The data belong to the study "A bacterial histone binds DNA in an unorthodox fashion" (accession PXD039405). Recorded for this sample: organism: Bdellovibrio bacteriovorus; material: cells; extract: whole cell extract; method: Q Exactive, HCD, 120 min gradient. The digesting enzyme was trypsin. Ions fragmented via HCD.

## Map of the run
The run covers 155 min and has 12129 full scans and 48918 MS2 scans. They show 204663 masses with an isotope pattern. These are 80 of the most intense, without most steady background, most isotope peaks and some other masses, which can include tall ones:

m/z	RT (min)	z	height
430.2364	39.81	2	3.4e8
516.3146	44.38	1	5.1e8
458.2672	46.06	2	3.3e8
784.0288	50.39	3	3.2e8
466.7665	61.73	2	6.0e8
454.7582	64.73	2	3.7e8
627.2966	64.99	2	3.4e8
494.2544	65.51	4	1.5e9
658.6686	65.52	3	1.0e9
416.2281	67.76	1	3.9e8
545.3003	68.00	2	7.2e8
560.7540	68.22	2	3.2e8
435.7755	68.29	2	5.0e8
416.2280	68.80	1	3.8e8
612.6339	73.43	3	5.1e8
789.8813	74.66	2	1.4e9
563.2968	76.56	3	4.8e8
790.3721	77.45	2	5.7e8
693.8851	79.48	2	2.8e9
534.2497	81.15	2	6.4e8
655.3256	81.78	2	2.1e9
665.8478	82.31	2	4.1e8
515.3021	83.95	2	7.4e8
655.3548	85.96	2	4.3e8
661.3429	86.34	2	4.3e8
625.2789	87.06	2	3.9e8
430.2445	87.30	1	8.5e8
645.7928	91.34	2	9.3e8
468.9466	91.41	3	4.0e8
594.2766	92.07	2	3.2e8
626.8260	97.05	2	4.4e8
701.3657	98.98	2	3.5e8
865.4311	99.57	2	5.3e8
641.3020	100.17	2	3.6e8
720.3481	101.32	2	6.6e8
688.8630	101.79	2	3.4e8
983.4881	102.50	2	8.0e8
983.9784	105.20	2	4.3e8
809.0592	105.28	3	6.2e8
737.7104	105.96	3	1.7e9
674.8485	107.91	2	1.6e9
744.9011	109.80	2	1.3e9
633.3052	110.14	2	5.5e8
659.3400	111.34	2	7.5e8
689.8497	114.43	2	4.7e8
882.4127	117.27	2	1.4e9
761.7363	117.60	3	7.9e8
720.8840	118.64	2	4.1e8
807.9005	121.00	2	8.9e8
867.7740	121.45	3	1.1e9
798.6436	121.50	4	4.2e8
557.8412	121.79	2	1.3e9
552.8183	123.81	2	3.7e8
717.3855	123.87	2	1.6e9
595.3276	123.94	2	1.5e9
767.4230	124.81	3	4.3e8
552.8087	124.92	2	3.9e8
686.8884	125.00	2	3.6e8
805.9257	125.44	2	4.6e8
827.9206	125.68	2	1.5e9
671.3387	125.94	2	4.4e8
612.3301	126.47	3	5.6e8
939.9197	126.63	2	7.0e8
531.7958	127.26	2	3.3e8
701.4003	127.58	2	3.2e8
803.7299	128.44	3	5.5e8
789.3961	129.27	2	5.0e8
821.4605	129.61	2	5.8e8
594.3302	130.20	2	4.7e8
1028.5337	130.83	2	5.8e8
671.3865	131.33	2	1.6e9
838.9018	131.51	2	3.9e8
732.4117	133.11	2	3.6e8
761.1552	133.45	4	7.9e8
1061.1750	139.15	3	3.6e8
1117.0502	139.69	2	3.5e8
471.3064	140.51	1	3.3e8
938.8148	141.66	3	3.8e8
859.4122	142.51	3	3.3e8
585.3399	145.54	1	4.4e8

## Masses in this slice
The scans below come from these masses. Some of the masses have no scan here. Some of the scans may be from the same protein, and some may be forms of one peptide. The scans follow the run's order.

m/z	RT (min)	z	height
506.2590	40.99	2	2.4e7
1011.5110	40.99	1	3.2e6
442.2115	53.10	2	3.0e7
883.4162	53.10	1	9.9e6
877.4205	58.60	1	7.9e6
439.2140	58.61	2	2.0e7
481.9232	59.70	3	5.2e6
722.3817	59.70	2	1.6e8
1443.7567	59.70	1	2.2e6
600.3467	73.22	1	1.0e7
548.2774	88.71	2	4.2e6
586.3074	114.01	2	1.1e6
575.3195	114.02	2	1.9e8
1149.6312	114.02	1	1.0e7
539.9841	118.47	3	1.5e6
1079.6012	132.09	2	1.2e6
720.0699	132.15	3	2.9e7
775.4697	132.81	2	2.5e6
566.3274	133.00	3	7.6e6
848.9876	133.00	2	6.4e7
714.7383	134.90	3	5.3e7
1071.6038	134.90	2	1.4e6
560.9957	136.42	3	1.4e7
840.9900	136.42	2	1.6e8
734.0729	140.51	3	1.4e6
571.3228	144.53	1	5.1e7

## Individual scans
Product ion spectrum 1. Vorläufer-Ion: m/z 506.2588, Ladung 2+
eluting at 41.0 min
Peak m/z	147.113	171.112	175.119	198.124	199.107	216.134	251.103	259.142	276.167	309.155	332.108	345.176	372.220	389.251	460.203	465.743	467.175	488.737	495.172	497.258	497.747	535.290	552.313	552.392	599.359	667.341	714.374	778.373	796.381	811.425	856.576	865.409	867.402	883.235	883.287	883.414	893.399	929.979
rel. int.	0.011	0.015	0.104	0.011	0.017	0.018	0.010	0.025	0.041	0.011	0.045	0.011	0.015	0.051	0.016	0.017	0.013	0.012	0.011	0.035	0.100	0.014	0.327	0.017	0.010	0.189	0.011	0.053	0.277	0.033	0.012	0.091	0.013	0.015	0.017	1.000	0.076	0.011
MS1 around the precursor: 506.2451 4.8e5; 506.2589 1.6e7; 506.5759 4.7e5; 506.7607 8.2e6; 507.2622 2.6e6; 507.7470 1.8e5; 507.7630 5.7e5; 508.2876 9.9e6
Peaks accounted for: 175.12 is y1 +R; 276.17 is y2 +T; 389.25 is y3 +L; 552.31 is y4 +Y; 667.34 is y5 +D; 796.38 is y6 +E; 883.41 is y7 +S; 216.13 is b2 +KS; 345.18 is b3 +E; 460.20 is b4 +D; 259.14 is y2-NH3; 372.22 is y3-NH3; 535.29 is y4-NH3; 778.37 is y6-H2O; 865.41 is y7-H2O; 198.12 is b2-H2O; 199.11 is b2-NH3; 497.26 is parent-H2O^2; 497.75 is parent-NH3^2; 332.11 is int(SED); 495.17 is int(SEDY)
Top candidate: KSEDYLTR
P(correct): 0.99

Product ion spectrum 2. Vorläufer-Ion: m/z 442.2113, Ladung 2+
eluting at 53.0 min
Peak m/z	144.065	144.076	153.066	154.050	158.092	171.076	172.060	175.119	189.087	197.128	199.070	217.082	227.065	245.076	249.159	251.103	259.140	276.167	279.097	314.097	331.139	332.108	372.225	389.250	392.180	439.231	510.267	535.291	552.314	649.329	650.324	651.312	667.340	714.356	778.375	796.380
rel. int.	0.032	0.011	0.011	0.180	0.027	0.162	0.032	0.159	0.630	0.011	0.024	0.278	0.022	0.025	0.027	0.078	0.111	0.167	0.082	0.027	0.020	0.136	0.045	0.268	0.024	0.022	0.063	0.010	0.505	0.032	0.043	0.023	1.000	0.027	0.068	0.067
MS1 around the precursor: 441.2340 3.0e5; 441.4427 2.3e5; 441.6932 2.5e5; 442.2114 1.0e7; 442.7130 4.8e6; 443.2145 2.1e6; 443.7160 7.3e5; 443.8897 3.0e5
Against scan 1, this peptide measures about 128.10 Da lighter. The peaks in common include that scan's y1, y2, y3, y4, y5 and y6. Shifted by that mass: that scan's b3 to 217.08 (b2 here), b4 to 332.11 (b3 here).
Peaks accounted for: 175.12 is y1 +R; 276.17 is y2 +T; 389.25 is y3 +L; 552.31 is y4 +Y; 667.34 is y5 +D; 796.38 is y6 +E; 217.08 is b2 +SE; 332.11 is b3 +D; 158.09 is y1-NH3; 259.14 is y2-NH3; 372.23 is y3-NH3; 535.29 is y4-NH3; 649.33 is y5-H2O; 778.38 is y6-H2O; 199.07 is b2-H2O; 314.10 is b3-H2O; 189.09 is a2; 227.07 is int(ED-H2O); 245.08 is int(ED); 251.10 is int(DY-CO); 279.10 is int(DY); 392.18 is int(DYL)
Top candidate: SEDYLTR
P(correct): 0.99

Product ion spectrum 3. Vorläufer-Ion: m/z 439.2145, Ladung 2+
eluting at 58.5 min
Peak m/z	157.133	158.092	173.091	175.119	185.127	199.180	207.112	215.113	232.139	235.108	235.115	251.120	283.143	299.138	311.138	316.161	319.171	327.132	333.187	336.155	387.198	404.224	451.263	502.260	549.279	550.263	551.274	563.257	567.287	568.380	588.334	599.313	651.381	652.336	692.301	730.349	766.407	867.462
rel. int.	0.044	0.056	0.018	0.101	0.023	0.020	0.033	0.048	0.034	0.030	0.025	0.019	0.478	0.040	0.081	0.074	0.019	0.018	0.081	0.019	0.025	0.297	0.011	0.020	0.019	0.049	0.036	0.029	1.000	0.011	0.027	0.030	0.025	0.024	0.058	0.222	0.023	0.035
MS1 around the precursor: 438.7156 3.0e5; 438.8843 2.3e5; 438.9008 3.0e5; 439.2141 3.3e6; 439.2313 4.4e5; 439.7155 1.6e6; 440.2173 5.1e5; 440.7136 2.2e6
Peaks accounted for: 175.12 is y1 +R; 232.14 is y2 +G; 333.19 is y3 +T; 404.22 is y4 +A; 567.29 is y5 +Y; 730.35 is y6 +Y; 311.14 is b2 +FY; 158.09 is y1-NH3; 215.11 is y2-NH3; 316.16 is y3-NH3; 387.20 is y4-NH3; 549.28 is y5-H2O; 550.26 is y5-NH3; 283.14 is a2; 173.09 is int(AT); 207.11 is int(YA-CO); 235.11 is int(YA); 299.14 is int(YY-CO); 327.13 is int(YY); 336.16 is int(YAT)
Top candidate: FYYATGR
P(correct): 0.99

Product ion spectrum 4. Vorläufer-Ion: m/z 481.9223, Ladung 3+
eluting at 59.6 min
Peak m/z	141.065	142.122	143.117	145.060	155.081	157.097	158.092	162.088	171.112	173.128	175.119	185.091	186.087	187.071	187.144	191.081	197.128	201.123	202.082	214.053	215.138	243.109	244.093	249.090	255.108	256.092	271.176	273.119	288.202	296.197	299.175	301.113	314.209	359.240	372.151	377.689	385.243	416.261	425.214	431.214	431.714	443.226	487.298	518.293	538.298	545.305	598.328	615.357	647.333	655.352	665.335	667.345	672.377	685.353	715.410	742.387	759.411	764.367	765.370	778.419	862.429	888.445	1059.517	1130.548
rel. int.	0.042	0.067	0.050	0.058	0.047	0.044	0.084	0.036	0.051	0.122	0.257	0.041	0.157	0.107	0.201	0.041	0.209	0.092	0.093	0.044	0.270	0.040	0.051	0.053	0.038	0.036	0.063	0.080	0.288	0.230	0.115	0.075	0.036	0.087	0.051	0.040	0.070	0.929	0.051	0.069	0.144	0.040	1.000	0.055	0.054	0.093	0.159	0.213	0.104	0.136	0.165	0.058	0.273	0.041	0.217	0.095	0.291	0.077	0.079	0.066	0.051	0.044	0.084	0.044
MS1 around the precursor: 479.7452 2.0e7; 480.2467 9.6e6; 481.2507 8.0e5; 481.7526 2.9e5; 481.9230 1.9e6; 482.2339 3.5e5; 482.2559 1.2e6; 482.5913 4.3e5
Peaks accounted for: 175.12 is y1 +R; 288.20 is y2 +I; 359.24 is y3 +A; 416.26 is y4 +G; 487.30 is y5 +A; 615.36 is y6 +Q; 672.38 is y7 +G; 759.41 is y8 +S; 888.45 is y9 +E; 1059.52 is y12 +GGG; 1130.55 is y13 +A; 215.14 is b2 +IT; 314.21 is b3 +V; 385.24 is b4 +A; 685.35 is b8; 158.09 is y1-NH3; 271.18 is y2-NH3; 598.33 is y6-NH3; 655.35 is y7-NH3; 742.39 is y8-NH3; 197.13 is b2-H2O; 296.20 is b3-H2O; 538.30 is b7-H2O; 667.35 is b8-H2O; 187.14 is a2; 143.12 is int(VA-CO); 145.06 is int(SG); 171.11 is int(VA); 173.13 is int(TV-CO); 186.09 is int(GQ); 187.07 is int(GE); 201.12 is int(TV); 243.11 is int(AGGG); 244.09 is int(GGE); 255.11 is int(SGQ-H2O); 273.12 is int(SGQ); 301.11 is int(GGGE)
Top candidate: ITVAGGGESGQAGAIR
P(correct): 0.99

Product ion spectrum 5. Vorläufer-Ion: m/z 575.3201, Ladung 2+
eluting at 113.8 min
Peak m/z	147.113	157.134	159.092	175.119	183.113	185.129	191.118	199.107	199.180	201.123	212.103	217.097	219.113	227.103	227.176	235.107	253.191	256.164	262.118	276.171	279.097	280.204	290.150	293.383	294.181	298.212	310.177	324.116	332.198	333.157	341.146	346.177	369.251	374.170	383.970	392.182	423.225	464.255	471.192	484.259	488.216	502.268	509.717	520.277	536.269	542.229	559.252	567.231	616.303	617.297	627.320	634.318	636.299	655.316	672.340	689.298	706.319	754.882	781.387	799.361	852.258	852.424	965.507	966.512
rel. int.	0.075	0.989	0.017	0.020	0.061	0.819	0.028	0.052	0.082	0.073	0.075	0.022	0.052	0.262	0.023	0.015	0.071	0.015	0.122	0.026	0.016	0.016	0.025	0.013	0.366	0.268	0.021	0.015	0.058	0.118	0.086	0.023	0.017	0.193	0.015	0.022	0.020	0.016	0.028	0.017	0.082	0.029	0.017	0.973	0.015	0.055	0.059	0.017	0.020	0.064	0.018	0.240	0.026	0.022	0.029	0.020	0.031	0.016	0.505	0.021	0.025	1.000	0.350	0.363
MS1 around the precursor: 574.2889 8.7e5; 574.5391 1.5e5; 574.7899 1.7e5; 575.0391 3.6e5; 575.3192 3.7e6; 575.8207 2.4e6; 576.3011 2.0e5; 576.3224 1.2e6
Peaks accounted for: 147.11 is y1 +K; 294.18 is y2 +F; 423.23 is y3 +E; 520.28 is y4 +P; 634.32 is y5 +N; 781.39 is y6 +F; 852.42 is y7 +A; 965.51 is y8 +I; 185.13 is b2 +AL; 298.21 is b3 +I; 369.25 is b4 +A; 276.17 is y2-H2O; 502.27 is y4-H2O; 616.30 is y5-H2O; 617.30 is y5-NH3; 280.20 is b3-H2O; 157.13 is a2; 191.12 is int(AF-CO); 199.11 is int(PE-CO); 199.18 is int(LI-CO); 212.10 is int(NP); 219.11 is int(AF); 227.10 is int(PE); 227.18 is int(LI); 262.12 is int(FN); 332.20 is int(IAF); 333.16 is int(AFN); 341.15 is int(NPE); 374.17 is int(PEF); 488.22 is int(FNPE); 966.51 is y8 isotope
Top candidate: ALIAFNPEFK
P(correct): 0.99

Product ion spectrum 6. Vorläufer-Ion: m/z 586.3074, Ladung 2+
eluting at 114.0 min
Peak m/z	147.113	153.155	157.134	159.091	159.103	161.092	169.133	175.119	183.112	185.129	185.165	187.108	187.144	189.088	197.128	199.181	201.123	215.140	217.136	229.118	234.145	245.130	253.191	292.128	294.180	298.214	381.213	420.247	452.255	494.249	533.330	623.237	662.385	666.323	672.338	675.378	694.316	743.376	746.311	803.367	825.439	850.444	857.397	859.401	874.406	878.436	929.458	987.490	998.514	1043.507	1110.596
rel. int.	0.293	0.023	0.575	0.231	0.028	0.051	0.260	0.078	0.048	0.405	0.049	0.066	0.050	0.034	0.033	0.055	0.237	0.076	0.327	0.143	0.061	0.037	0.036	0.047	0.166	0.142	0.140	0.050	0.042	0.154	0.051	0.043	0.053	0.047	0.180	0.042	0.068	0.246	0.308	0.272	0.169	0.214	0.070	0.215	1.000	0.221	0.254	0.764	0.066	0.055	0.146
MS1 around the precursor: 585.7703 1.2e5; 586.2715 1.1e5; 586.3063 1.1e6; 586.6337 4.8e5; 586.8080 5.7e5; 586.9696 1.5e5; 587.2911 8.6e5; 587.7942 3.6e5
Against scan 5, the neutral mass is about 21.97 Da heavier. Recurring here: scan 5's b2, b3, y1 and y2. Moved by the same mass: scan 5's y6 to 803.37, y7 to 874.41, y8 to 987.49.
Peaks accounted for: 147.11 is y1 +K; 294.18 is y2 +F; 803.37 is y6; 874.41 is y7 +A; 987.49 is y8 +I; 494.25 is y8^2; 185.13 is b2 +AL; 298.21 is b3 +I; 878.44 is b8; 157.13 is a2; 850.44 is a8
Top candidate: ALIAFNPEFK + a sodium ion in place of a proton (+21.982 Da) (site open)
P(correct): 0.90

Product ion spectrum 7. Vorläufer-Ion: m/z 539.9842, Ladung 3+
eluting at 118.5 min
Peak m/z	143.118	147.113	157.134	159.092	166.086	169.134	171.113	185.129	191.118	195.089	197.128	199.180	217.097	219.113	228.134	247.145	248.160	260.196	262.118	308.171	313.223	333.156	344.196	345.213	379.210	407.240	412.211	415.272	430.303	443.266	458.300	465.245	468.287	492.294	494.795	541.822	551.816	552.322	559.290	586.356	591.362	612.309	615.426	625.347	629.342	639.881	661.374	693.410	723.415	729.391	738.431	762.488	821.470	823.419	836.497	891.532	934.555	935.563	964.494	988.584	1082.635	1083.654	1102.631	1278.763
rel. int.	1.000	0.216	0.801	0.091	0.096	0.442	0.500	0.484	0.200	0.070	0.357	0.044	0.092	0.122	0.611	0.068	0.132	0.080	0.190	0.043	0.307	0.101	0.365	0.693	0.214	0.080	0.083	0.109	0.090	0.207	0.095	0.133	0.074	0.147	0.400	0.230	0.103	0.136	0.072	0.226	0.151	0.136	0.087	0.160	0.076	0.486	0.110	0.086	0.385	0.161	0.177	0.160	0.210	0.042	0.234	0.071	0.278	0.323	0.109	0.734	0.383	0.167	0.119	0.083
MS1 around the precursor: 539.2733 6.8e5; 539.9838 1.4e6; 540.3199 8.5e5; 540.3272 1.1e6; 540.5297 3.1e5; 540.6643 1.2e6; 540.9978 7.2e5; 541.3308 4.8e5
Compared with scan 5, the neutral mass is about 468.31 Da heavier. Recurring here: that scan's b2 and y1. Shifted by that mass: scan 5's y2 to 762.49 (y6 here), y3 to 891.53 (y7 here), y4 to 988.58 (y8 here), y5 to 1102.63 (y9 here).
Peaks accounted for: 147.11 is y1 +K; 260.20 is y2 +L; 430.30 is y4 +GI; 615.43 is y5 +K(+57.02); 762.49 is y6 +F; 891.53 is y7 +E; 988.58 is y8 +P; 494.80 is y8^2; 1102.63 is y9 +N; 551.82 is y9^2; 625.35 is y10^2 +F; 185.13 is b2 +AL; 157.13 is a2; 333.16 is int(AFN); 559.29 is int(PEFK(+57.02)); 729.39 is int(PEFK(+57.02)GI); 552.32 is y9^2 isotope
Top candidate: ALIAFNPEFK(+57.02)GILK
P(correct): 0.75

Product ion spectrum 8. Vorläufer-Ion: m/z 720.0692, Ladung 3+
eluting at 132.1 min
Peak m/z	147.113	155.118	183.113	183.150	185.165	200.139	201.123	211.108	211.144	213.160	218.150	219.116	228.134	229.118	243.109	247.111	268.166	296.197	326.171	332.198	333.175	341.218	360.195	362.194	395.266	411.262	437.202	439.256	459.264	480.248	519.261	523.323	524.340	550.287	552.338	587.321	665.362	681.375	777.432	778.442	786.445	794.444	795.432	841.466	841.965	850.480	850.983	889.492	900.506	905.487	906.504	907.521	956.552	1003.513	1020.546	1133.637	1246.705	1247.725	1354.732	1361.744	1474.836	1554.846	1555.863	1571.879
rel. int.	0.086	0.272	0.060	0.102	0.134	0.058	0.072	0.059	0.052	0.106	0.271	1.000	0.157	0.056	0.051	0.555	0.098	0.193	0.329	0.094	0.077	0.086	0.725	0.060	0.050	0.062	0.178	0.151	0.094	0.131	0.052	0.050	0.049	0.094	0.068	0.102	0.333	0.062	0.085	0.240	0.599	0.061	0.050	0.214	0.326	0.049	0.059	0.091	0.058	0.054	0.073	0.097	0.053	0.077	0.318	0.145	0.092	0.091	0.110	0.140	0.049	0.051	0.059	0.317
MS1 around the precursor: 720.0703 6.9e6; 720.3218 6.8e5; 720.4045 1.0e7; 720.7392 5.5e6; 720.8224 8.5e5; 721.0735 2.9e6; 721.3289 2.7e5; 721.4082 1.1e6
Peaks accounted for: 147.11 is y1 +K; 218.15 is y2 +A; 333.18 is y3 +D; 480.25 is y4 +F; 665.36 is y6 +GK; 778.44 is y7 +I; 906.50 is y8 +Q; 1020.55 is y9 +N; 1133.64 is y10 +L; 1246.71 is y11 +L; 1361.74 is y12 +D; 681.38 is y12^2; 1474.84 is y13 +L; 1571.88 is y14 +P; 786.45 is y14^2; 850.48 is y15^2 +Q; 956.55 is y17^2 +IV; 247.11 is b2 +M(+15.99)V; 360.20 is b3 +I; 459.26 is b4 +V; 587.32 is b5 +Q; 200.14 is y2-H2O; 201.12 is y2-NH3; 1003.51 is y9-NH3; 1554.85 is y14-NH3; 777.43 is y14-H2O^2; 841.47 is y15-H2O^2; 841.97 is y15-NH3^2; 183.11 is b2-CH4SO; 296.20 is b3-CH4SO; 395.27 is b4-CH4SO; 523.32 is b5-CH4SO; 219.12 is a2; 332.20 is a3; 183.15 is int(PL-CO); 185.17 is int(VI-CO); 211.14 is int(PL); 213.16 is int(VI); 228.13 is int(VQ); 229.12 is int(LD); 243.11 is int(NQ); 326.17 is int(PLD); 341.22 is int(IVQ); 439.26 is int(PLDL); 552.34 is int(PLDLL); 850.98 is y15^2 isotope; 1555.86 is y14-NH3 isotope
Top candidate: M(+15.99)VIVQPLDLLNQIGKFDAK
P(correct): 0.99

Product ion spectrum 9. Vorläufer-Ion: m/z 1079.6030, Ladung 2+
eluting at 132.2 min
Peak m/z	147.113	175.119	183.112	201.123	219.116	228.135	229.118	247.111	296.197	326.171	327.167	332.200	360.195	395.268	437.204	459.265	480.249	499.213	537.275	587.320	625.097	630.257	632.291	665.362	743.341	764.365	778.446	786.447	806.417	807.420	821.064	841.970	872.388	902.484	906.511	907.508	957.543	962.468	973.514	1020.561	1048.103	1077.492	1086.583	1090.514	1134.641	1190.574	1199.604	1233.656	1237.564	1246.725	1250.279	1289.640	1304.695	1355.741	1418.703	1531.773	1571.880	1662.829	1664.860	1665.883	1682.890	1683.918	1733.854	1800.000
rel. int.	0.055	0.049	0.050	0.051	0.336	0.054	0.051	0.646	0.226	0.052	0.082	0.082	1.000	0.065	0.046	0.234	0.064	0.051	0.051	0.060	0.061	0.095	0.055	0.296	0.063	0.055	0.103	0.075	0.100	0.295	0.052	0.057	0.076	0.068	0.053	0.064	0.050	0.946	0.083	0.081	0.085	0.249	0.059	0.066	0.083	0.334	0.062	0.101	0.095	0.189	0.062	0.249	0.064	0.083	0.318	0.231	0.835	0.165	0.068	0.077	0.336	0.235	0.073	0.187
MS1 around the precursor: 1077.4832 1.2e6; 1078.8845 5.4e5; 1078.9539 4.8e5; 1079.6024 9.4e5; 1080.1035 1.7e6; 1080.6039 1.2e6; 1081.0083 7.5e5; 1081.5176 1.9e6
Same neutral mass as scan 8, at another charge and at about the same time. Recurring here: scan 8's y4, y6, y7, y8, y9, y11, y14 and y14^2.
Peaks accounted for: 147.11 is y1 +K; 480.25 is y4 +FDA; 665.36 is y6 +GK; 778.45 is y7 +I; 906.51 is y8 +Q; 1020.56 is y9 +N; 1246.73 is y11 +LL; 1571.88 is y14 +PLD; 786.45 is y14^2; 247.11 is b2 +M(+15.99)V; 360.20 is b3 +I; 459.27 is b4 +V; 587.32 is b5 +Q; 201.12 is y2-NH3; 1682.89 is y15-NH3; 841.97 is y15-NH3^2; 183.11 is b2-CH4SO; 296.20 is b3-CH4SO; 395.27 is b4-CH4SO; 219.12 is a2; 332.20 is a3; 228.14 is int(VQ); 229.12 is int(LD); 326.17 is int(PLD)
Top candidate: M(+15.99)VIVQPLDLLNQIGKFDAK
P(correct): 0.99

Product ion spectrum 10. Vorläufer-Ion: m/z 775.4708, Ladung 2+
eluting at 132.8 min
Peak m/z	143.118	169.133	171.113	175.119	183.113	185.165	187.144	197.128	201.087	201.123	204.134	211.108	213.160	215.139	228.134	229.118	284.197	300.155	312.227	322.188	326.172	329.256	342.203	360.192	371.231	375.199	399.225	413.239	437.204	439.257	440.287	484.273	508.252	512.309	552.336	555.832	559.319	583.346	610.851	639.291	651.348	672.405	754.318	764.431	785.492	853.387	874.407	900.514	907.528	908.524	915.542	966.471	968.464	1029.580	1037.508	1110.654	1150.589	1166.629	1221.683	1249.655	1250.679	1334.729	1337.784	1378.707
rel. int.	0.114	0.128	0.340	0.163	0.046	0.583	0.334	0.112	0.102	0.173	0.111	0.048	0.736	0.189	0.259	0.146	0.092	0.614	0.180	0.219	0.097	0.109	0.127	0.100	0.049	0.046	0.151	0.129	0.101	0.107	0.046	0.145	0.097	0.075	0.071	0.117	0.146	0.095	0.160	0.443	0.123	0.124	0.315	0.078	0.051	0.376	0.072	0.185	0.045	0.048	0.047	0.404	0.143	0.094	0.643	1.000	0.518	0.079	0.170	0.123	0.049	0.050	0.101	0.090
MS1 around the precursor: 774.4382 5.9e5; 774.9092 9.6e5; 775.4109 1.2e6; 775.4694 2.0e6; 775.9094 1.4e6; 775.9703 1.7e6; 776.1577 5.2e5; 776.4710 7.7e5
Peaks accounted for: 204.13 is y2 +GK; 559.32 is y5 +NQI; 672.41 is y6 +L; 785.49 is y7 +L; 900.51 is y8 +D; 1110.65 is y10 +PL; 555.83 is y10^2; 1337.78 is y12 +VQ; 213.16 is b2 +VI; 312.23 is b3 +V; 440.29 is b4 +Q; 1221.68 is y11-NH3; 610.85 is y11-H2O^2; 185.17 is a2; 326.17 is int(PLD); 342.20 is int(LDL); 439.26 is int(PLDL); 552.34 is int(PLDLL)
Top candidate: VIVQPLDLLNQIGK
P(correct): 0.99

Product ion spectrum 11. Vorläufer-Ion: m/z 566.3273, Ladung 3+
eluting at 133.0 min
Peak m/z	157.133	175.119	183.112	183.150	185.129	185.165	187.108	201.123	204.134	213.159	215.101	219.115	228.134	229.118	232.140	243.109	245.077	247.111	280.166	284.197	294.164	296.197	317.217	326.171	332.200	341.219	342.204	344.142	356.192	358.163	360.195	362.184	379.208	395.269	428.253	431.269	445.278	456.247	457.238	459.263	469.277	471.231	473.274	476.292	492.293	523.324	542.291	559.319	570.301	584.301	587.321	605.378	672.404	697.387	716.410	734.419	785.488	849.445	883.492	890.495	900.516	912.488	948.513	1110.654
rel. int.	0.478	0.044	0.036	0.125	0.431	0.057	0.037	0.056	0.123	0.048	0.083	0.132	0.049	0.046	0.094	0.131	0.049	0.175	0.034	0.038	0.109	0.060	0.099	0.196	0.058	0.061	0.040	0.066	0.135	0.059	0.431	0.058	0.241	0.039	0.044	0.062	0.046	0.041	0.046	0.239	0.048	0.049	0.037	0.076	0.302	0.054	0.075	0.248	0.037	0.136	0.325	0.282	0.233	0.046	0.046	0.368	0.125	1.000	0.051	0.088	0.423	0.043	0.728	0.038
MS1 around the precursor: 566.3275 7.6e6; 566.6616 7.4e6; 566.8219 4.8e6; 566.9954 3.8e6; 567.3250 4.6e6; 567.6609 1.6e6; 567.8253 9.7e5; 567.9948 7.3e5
Against scan 8, this peptide measures about 461.23 Da lighter. Shared peaks include that scan's b2, b3, b4 and b5. Moved by the same mass: scan 8's y6 to 204.13 (y2 here), y7 to 317.22 (y3 here), y8 to 445.28 (y4 here), y9 to 559.32 (y5 here), y10 to 672.40 (y6 here).
Peaks accounted for: 204.13 is y2 +GK; 317.22 is y3 +I; 445.28 is y4 +Q; 559.32 is y5 +N; 280.17 is y5^2; 672.40 is y6 +L; 785.49 is y7 +L; 900.52 is y8 +D; 1110.65 is y10 +PL; 247.11 is b2 +M(+15.99)V; 360.20 is b3 +I; 459.26 is b4 +V; 587.32 is b5 +Q; 912.49 is b8 +PLD; 187.11 is y2-NH3; 428.25 is y4-NH3; 542.29 is y5-NH3; 883.49 is y8-NH3; 183.11 is b2-CH4SO; 296.20 is b3-CH4SO; 523.32 is b5-CH4SO; 570.30 is b5-NH3; 219.12 is a2; 332.20 is a3; 431.27 is a4; 326.17 is int(PLD); 341.22 is int(IVQ); 356.19 is int(LNQ); 469.28 is int(LLNQ)
Top candidate: M(+15.99)VIVQPLDLLNQIGK
P(correct): 0.99
Likely also present: LLDGGQLIPVLEAAYK (3+), giving 342.20 is b3; 456.25 is b5; 584.30 is b6; 697.39 is b7; 890.50 is y8

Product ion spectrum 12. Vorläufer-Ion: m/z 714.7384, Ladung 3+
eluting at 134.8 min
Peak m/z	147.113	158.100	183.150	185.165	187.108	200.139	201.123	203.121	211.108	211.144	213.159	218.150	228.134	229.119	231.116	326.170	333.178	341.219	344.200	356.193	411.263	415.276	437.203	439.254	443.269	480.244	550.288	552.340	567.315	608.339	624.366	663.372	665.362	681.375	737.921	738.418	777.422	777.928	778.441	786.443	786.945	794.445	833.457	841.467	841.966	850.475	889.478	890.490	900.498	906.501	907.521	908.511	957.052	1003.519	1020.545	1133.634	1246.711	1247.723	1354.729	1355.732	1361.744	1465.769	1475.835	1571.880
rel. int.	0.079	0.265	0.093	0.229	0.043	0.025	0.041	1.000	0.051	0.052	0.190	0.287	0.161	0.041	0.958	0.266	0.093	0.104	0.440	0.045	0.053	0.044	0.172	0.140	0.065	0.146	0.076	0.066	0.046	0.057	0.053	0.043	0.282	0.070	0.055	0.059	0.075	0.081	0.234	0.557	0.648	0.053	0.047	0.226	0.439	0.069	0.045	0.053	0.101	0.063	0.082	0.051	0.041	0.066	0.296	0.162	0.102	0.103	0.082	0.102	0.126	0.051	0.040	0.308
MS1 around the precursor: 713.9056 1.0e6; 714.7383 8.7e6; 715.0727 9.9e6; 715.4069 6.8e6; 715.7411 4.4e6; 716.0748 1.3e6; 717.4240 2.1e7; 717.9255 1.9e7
Compared with scan 8, this peptide measures about 15.99 Da lighter. Recurring here: that scan's y9, y10, y11, y12, y12^2, y14, y14^2 and y15^2. Shifted by that mass: that scan's b2 to 231.12, b3 to 344.20, b4 to 443.27.
Peaks accounted for: 147.11 is y1 +K; 218.15 is y2 +A; 333.18 is y3 +D; 480.24 is y4 +F; 608.34 is y5 +K; 665.36 is y6 +G; 778.44 is y7 +I; 906.50 is y8 +Q; 1020.55 is y9 +N; 1133.63 is y10 +L; 567.32 is y10^2; 1246.71 is y11 +L; 1361.74 is y12 +D; 681.38 is y12^2; 737.92 is y13^2 +L; 1571.88 is y14 +P; 786.44 is y14^2; 850.48 is y15^2 +Q; 231.12 is b2 +MV; 344.20 is b3 +I; 443.27 is b4 +V; 200.14 is y2-H2O; 201.12 is y2-NH3; 889.48 is y8-NH3; 1003.52 is y9-NH3; 777.93 is y14-NH3^2; 841.47 is y15-H2O^2; 841.97 is y15-NH3^2; 203.12 is a2; 415.28 is a4; 183.15 is int(PL-CO); 185.17 is int(VI-CO); 211.14 is int(PL); 213.16 is int(VI); 228.13 is int(VQ); 229.12 is int(LD); 326.17 is int(PLD); 341.22 is int(IVQ); 356.19 is int(LNQ); 439.25 is int(PLDL); 552.34 is int(PLDLL); 738.42 is y13^2 isotope; 786.95 is y14^2 isotope; 1247.72 is y11 isotope
Top candidate: MVIVQPLDLLNQIGKFDAK
P(correct): 0.99

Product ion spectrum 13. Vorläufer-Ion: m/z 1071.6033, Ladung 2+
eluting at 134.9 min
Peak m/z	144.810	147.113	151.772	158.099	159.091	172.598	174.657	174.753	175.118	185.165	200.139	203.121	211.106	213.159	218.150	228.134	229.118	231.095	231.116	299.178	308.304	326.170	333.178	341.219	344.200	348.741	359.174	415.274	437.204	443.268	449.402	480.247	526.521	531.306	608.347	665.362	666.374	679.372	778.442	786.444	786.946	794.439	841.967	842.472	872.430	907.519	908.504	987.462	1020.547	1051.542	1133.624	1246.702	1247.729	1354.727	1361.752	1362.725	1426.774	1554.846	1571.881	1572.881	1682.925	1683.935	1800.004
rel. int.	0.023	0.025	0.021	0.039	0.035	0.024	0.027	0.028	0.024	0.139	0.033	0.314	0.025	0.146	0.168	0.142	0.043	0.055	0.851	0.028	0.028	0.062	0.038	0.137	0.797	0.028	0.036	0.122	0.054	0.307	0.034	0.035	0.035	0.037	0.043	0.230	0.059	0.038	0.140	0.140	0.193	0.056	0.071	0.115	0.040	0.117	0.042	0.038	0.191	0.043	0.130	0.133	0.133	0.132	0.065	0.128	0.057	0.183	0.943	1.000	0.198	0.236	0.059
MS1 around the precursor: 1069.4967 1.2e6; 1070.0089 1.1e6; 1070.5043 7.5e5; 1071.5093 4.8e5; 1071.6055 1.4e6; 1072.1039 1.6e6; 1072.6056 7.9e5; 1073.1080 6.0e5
Same neutral mass as scan 12, in a different charge state and at about the same time. The peaks in common include scan 12's y6, y7, y9, y10, y11, y12, y14 and y14^2.
Peaks accounted for: 147.11 is y1 +K; 218.15 is y2 +A; 333.18 is y3 +D; 480.25 is y4 +F; 608.35 is y5 +K; 665.36 is y6 +G; 778.44 is y7 +I; 1020.55 is y9 +NQ; 1133.62 is y10 +L; 1246.70 is y11 +L; 1361.75 is y12 +D; 1571.88 is y14 +PL; 786.44 is y14^2; 231.12 is b2 +MV; 344.20 is b3 +I; 443.27 is b4 +V; 200.14 is y2-H2O; 1554.85 is y14-NH3; 1682.93 is y15-NH3; 841.97 is y15-NH3^2; 203.12 is a2; 415.27 is a4; 185.17 is int(VI-CO); 213.16 is int(VI); 228.13 is int(VQ); 229.12 is int(LD); 326.17 is int(PLD); 341.22 is int(IVQ); 786.95 is y14^2 isotope; 842.47 is y15-NH3^2 isotope; 1572.88 is y14 isotope; 1683.94 is y15-NH3 isotope
Top candidate: MVIVQPLDLLNQIGKFDAK
P(correct): 0.99

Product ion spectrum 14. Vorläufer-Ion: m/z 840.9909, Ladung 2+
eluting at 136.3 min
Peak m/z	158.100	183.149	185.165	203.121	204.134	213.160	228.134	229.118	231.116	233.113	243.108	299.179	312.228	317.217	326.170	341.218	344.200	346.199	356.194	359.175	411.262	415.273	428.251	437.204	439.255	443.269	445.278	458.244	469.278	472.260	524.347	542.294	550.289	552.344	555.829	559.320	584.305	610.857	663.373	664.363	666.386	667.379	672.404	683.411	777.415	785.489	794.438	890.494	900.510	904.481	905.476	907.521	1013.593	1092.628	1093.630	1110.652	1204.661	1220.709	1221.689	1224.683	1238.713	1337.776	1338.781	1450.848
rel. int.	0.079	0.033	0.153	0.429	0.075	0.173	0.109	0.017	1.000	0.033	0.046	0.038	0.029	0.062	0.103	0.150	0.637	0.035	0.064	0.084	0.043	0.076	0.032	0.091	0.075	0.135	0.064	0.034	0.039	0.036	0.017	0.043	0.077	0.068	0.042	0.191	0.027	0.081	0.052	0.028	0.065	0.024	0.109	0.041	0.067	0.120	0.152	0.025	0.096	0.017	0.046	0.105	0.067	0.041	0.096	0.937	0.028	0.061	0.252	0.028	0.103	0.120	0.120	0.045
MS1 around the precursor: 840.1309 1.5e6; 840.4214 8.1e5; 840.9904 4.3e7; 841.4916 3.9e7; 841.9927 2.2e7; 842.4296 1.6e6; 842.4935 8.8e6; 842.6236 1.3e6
Compared with scan 11, the neutral mass is about 15.99 Da lighter. Shared peaks include that scan's y2, y3, y4, y5, y6, y7, y8 and y10. Moved by the same mass: scan 11's b2 to 231.12, b3 to 344.20, b4 to 443.27.
Peaks accounted for: 204.13 is y2 +GK; 317.22 is y3 +I; 445.28 is y4 +Q; 559.32 is y5 +N; 672.40 is y6 +L; 785.49 is y7 +L; 900.51 is y8 +D; 1013.59 is y9 +L; 1110.65 is y10 +P; 555.83 is y10^2; 1238.71 is y11 +Q; 1337.78 is y12 +V; 1450.85 is y13 +I; 231.12 is b2 +MV; 344.20 is b3 +I; 443.27 is b4 +V; 428.25 is y4-NH3; 542.29 is y5-NH3; 1093.63 is y10-NH3; 1220.71 is y11-H2O; 1221.69 is y11-NH3; 610.86 is y11-H2O^2; 203.12 is a2; 415.27 is a4; 185.17 is int(VI-CO); 213.16 is int(VI); 228.13 is int(VQ); 229.12 is int(LD); 243.11 is int(NQ); 312.23 is int(VIV); 326.17 is int(PLD); 341.22 is int(IVQ); 356.19 is int(LNQ); 439.26 is int(PLDL); 469.28 is int(LLNQ); 666.39 is int(PLDLLN); 1338.78 is y12 isotope
Top candidate: MVIVQPLDLLNQIGK
P(correct): 0.99

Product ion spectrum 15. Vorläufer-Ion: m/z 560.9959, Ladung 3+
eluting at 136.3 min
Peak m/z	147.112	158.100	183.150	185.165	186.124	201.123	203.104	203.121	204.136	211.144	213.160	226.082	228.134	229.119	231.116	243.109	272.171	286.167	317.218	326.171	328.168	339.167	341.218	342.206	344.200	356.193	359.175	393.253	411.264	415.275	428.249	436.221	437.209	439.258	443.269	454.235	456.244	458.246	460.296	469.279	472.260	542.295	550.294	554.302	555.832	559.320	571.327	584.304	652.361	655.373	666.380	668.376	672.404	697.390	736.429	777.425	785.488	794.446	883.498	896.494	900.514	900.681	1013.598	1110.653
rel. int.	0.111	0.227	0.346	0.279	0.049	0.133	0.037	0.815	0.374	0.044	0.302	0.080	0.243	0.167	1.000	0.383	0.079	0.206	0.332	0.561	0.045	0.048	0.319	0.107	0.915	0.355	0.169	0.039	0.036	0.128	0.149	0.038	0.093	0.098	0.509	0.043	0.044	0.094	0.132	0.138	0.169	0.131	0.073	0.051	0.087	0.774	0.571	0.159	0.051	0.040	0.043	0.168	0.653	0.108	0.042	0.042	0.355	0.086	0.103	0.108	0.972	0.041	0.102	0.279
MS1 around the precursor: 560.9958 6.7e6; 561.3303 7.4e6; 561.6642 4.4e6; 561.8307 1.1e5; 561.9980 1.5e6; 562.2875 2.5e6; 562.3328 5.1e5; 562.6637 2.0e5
The same neutral mass as scan 14, in a different charge state and at about the same time. Shared peaks include scan 14's y3, y5, y6, y7, y8, y9, y10 and y10^2.
Peaks accounted for: 147.11 is y1 +K; 204.14 is y2 +G; 317.22 is y3 +I; 559.32 is y5 +NQ; 672.40 is y6 +L; 785.49 is y7 +L; 900.51 is y8 +D; 1013.60 is y9 +L; 1110.65 is y10 +P; 555.83 is y10^2; 231.12 is b2 +MV; 344.20 is b3 +I; 443.27 is b4 +V; 571.33 is b5 +Q; 668.38 is b6 +P; 896.49 is b8 +LD; 186.12 is y2-H2O; 428.25 is y4-NH3; 542.30 is y5-NH3; 655.37 is y6-NH3; 554.30 is b5-NH3; 203.12 is a2; 415.28 is a4; 183.15 is int(PL-CO); 185.17 is int(VI-CO); 201.12 is int(LD-CO); 211.14 is int(PL); 213.16 is int(VI); 228.13 is int(VQ); 229.12 is int(LD); 243.11 is int(NQ); 326.17 is int(PLD); 341.22 is int(IVQ); 356.19 is int(LNQ); 439.26 is int(PLDL); 456.24 is int(DLLN); 469.28 is int(LLNQ); 666.38 is int(PLDLLN)
Top candidate: MVIVQPLDLLNQIGK
P(correct): 0.99

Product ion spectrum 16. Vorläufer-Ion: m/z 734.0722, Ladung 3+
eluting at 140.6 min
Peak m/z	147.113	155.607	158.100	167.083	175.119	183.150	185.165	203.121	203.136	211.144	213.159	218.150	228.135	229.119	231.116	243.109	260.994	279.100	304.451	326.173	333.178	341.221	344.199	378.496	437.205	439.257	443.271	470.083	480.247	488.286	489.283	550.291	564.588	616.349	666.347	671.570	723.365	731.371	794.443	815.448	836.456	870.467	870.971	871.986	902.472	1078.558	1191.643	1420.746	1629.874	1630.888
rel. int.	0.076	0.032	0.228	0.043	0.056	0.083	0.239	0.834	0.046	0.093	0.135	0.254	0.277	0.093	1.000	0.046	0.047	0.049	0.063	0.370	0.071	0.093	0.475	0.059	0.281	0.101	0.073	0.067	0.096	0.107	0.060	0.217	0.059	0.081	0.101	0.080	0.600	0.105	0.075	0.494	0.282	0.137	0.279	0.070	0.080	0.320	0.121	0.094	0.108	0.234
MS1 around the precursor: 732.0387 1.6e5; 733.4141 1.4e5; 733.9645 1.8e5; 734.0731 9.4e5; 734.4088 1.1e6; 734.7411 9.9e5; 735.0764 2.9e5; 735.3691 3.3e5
Compared with scan 12, this peptide measures about 58.00 Da heavier. Shared peaks include scan 12's b2, b3, b4, y1, y2, y3 and y4. Moved by the same mass: that scan's y5 to 666.35, y6 to 723.37, y7 to 836.46, y9 to 1078.56, y10 to 1191.64.
Peaks accounted for: 147.11 is y1 +K; 218.15 is y2 +A; 333.18 is y3 +D; 480.25 is y4 +F; 666.35 is y5 +K(+58.01); 723.37 is y6 +G; 836.46 is y7 +I; 1078.56 is y9 +NQ; 1191.64 is y10 +L; 1629.87 is y14; 815.45 is y14^2; 231.12 is b2 +MV; 344.20 is b3 +I; 443.27 is b4 +V; 870.47 is y15-H2O^2; 870.97 is y15-NH3^2; 203.12 is a2; 183.15 is int(PL-CO); 185.17 is int(VI-CO); 211.14 is int(PL); 213.16 is int(VI); 228.14 is int(VQ); 229.12 is int(LD); 243.11 is int(NQ); 326.17 is int(PLD); 341.22 is int(IVQ); 439.26 is int(PLDL)
Top candidate: MVIVQPLDLLNQIGK(+58.01)FDAK
P(correct): 0.75

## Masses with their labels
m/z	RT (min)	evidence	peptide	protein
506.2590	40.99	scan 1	KSEDYLTR	rpsI
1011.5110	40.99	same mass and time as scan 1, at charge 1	KSEDYLTR	rpsI
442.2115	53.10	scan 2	SEDYLTR	rpsI
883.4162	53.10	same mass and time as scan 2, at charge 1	SEDYLTR	rpsI
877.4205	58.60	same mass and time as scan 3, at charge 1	FYYATGR	rpsI
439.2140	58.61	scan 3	FYYATGR	rpsI
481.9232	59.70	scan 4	ITVAGGGESGQAGAIR	rpsI
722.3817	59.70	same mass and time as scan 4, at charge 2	ITVAGGGESGQAGAIR	rpsI
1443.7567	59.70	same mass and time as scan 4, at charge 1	ITVAGGGESGQAGAIR	rpsI
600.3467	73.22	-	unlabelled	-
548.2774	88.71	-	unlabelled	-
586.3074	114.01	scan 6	ALIAFNPEFK with a sodium ion in place of a proton (+21.982 Da); the site is not settled	rpsI
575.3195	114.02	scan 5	ALIAFNPEFK	rpsI
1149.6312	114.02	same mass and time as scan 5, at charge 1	ALIAFNPEFK	rpsI
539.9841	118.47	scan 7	ALIAFNPEFK(+57.02)GILK (uncertain)	rpsI, if the peptide is right
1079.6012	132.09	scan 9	M(+15.99)VIVQPLDLLNQIGKFDAK	rpsI
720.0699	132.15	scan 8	M(+15.99)VIVQPLDLLNQIGKFDAK	rpsI
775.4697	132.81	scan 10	VIVQPLDLLNQIGK	rpsI
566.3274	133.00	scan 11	M(+15.99)VIVQPLDLLNQIGK	rpsI
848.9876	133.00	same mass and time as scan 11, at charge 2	M(+15.99)VIVQPLDLLNQIGK	rpsI
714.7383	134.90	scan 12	MVIVQPLDLLNQIGKFDAK	rpsI
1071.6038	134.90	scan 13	MVIVQPLDLLNQIGKFDAK	rpsI
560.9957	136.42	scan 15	MVIVQPLDLLNQIGK	rpsI
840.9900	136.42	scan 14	MVIVQPLDLLNQIGK	rpsI
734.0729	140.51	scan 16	MVIVQPLDLLNQIGK(+58.01)FDAK (uncertain)	rpsI, if the peptide is right
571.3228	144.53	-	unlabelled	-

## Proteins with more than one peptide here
- Scans 1, 2, 3, 4, 5, 6, 8, 9, 10, 11, 12, 13, 14 and 15: 8 peptides of Small ribosomal subunit protein uS9 (rpsI, Q6MQH4). These scans cover residues 7-13, 36-43, 48-82 and 88-97 of its 132 residues. Scans 7 and 16 may belong here too.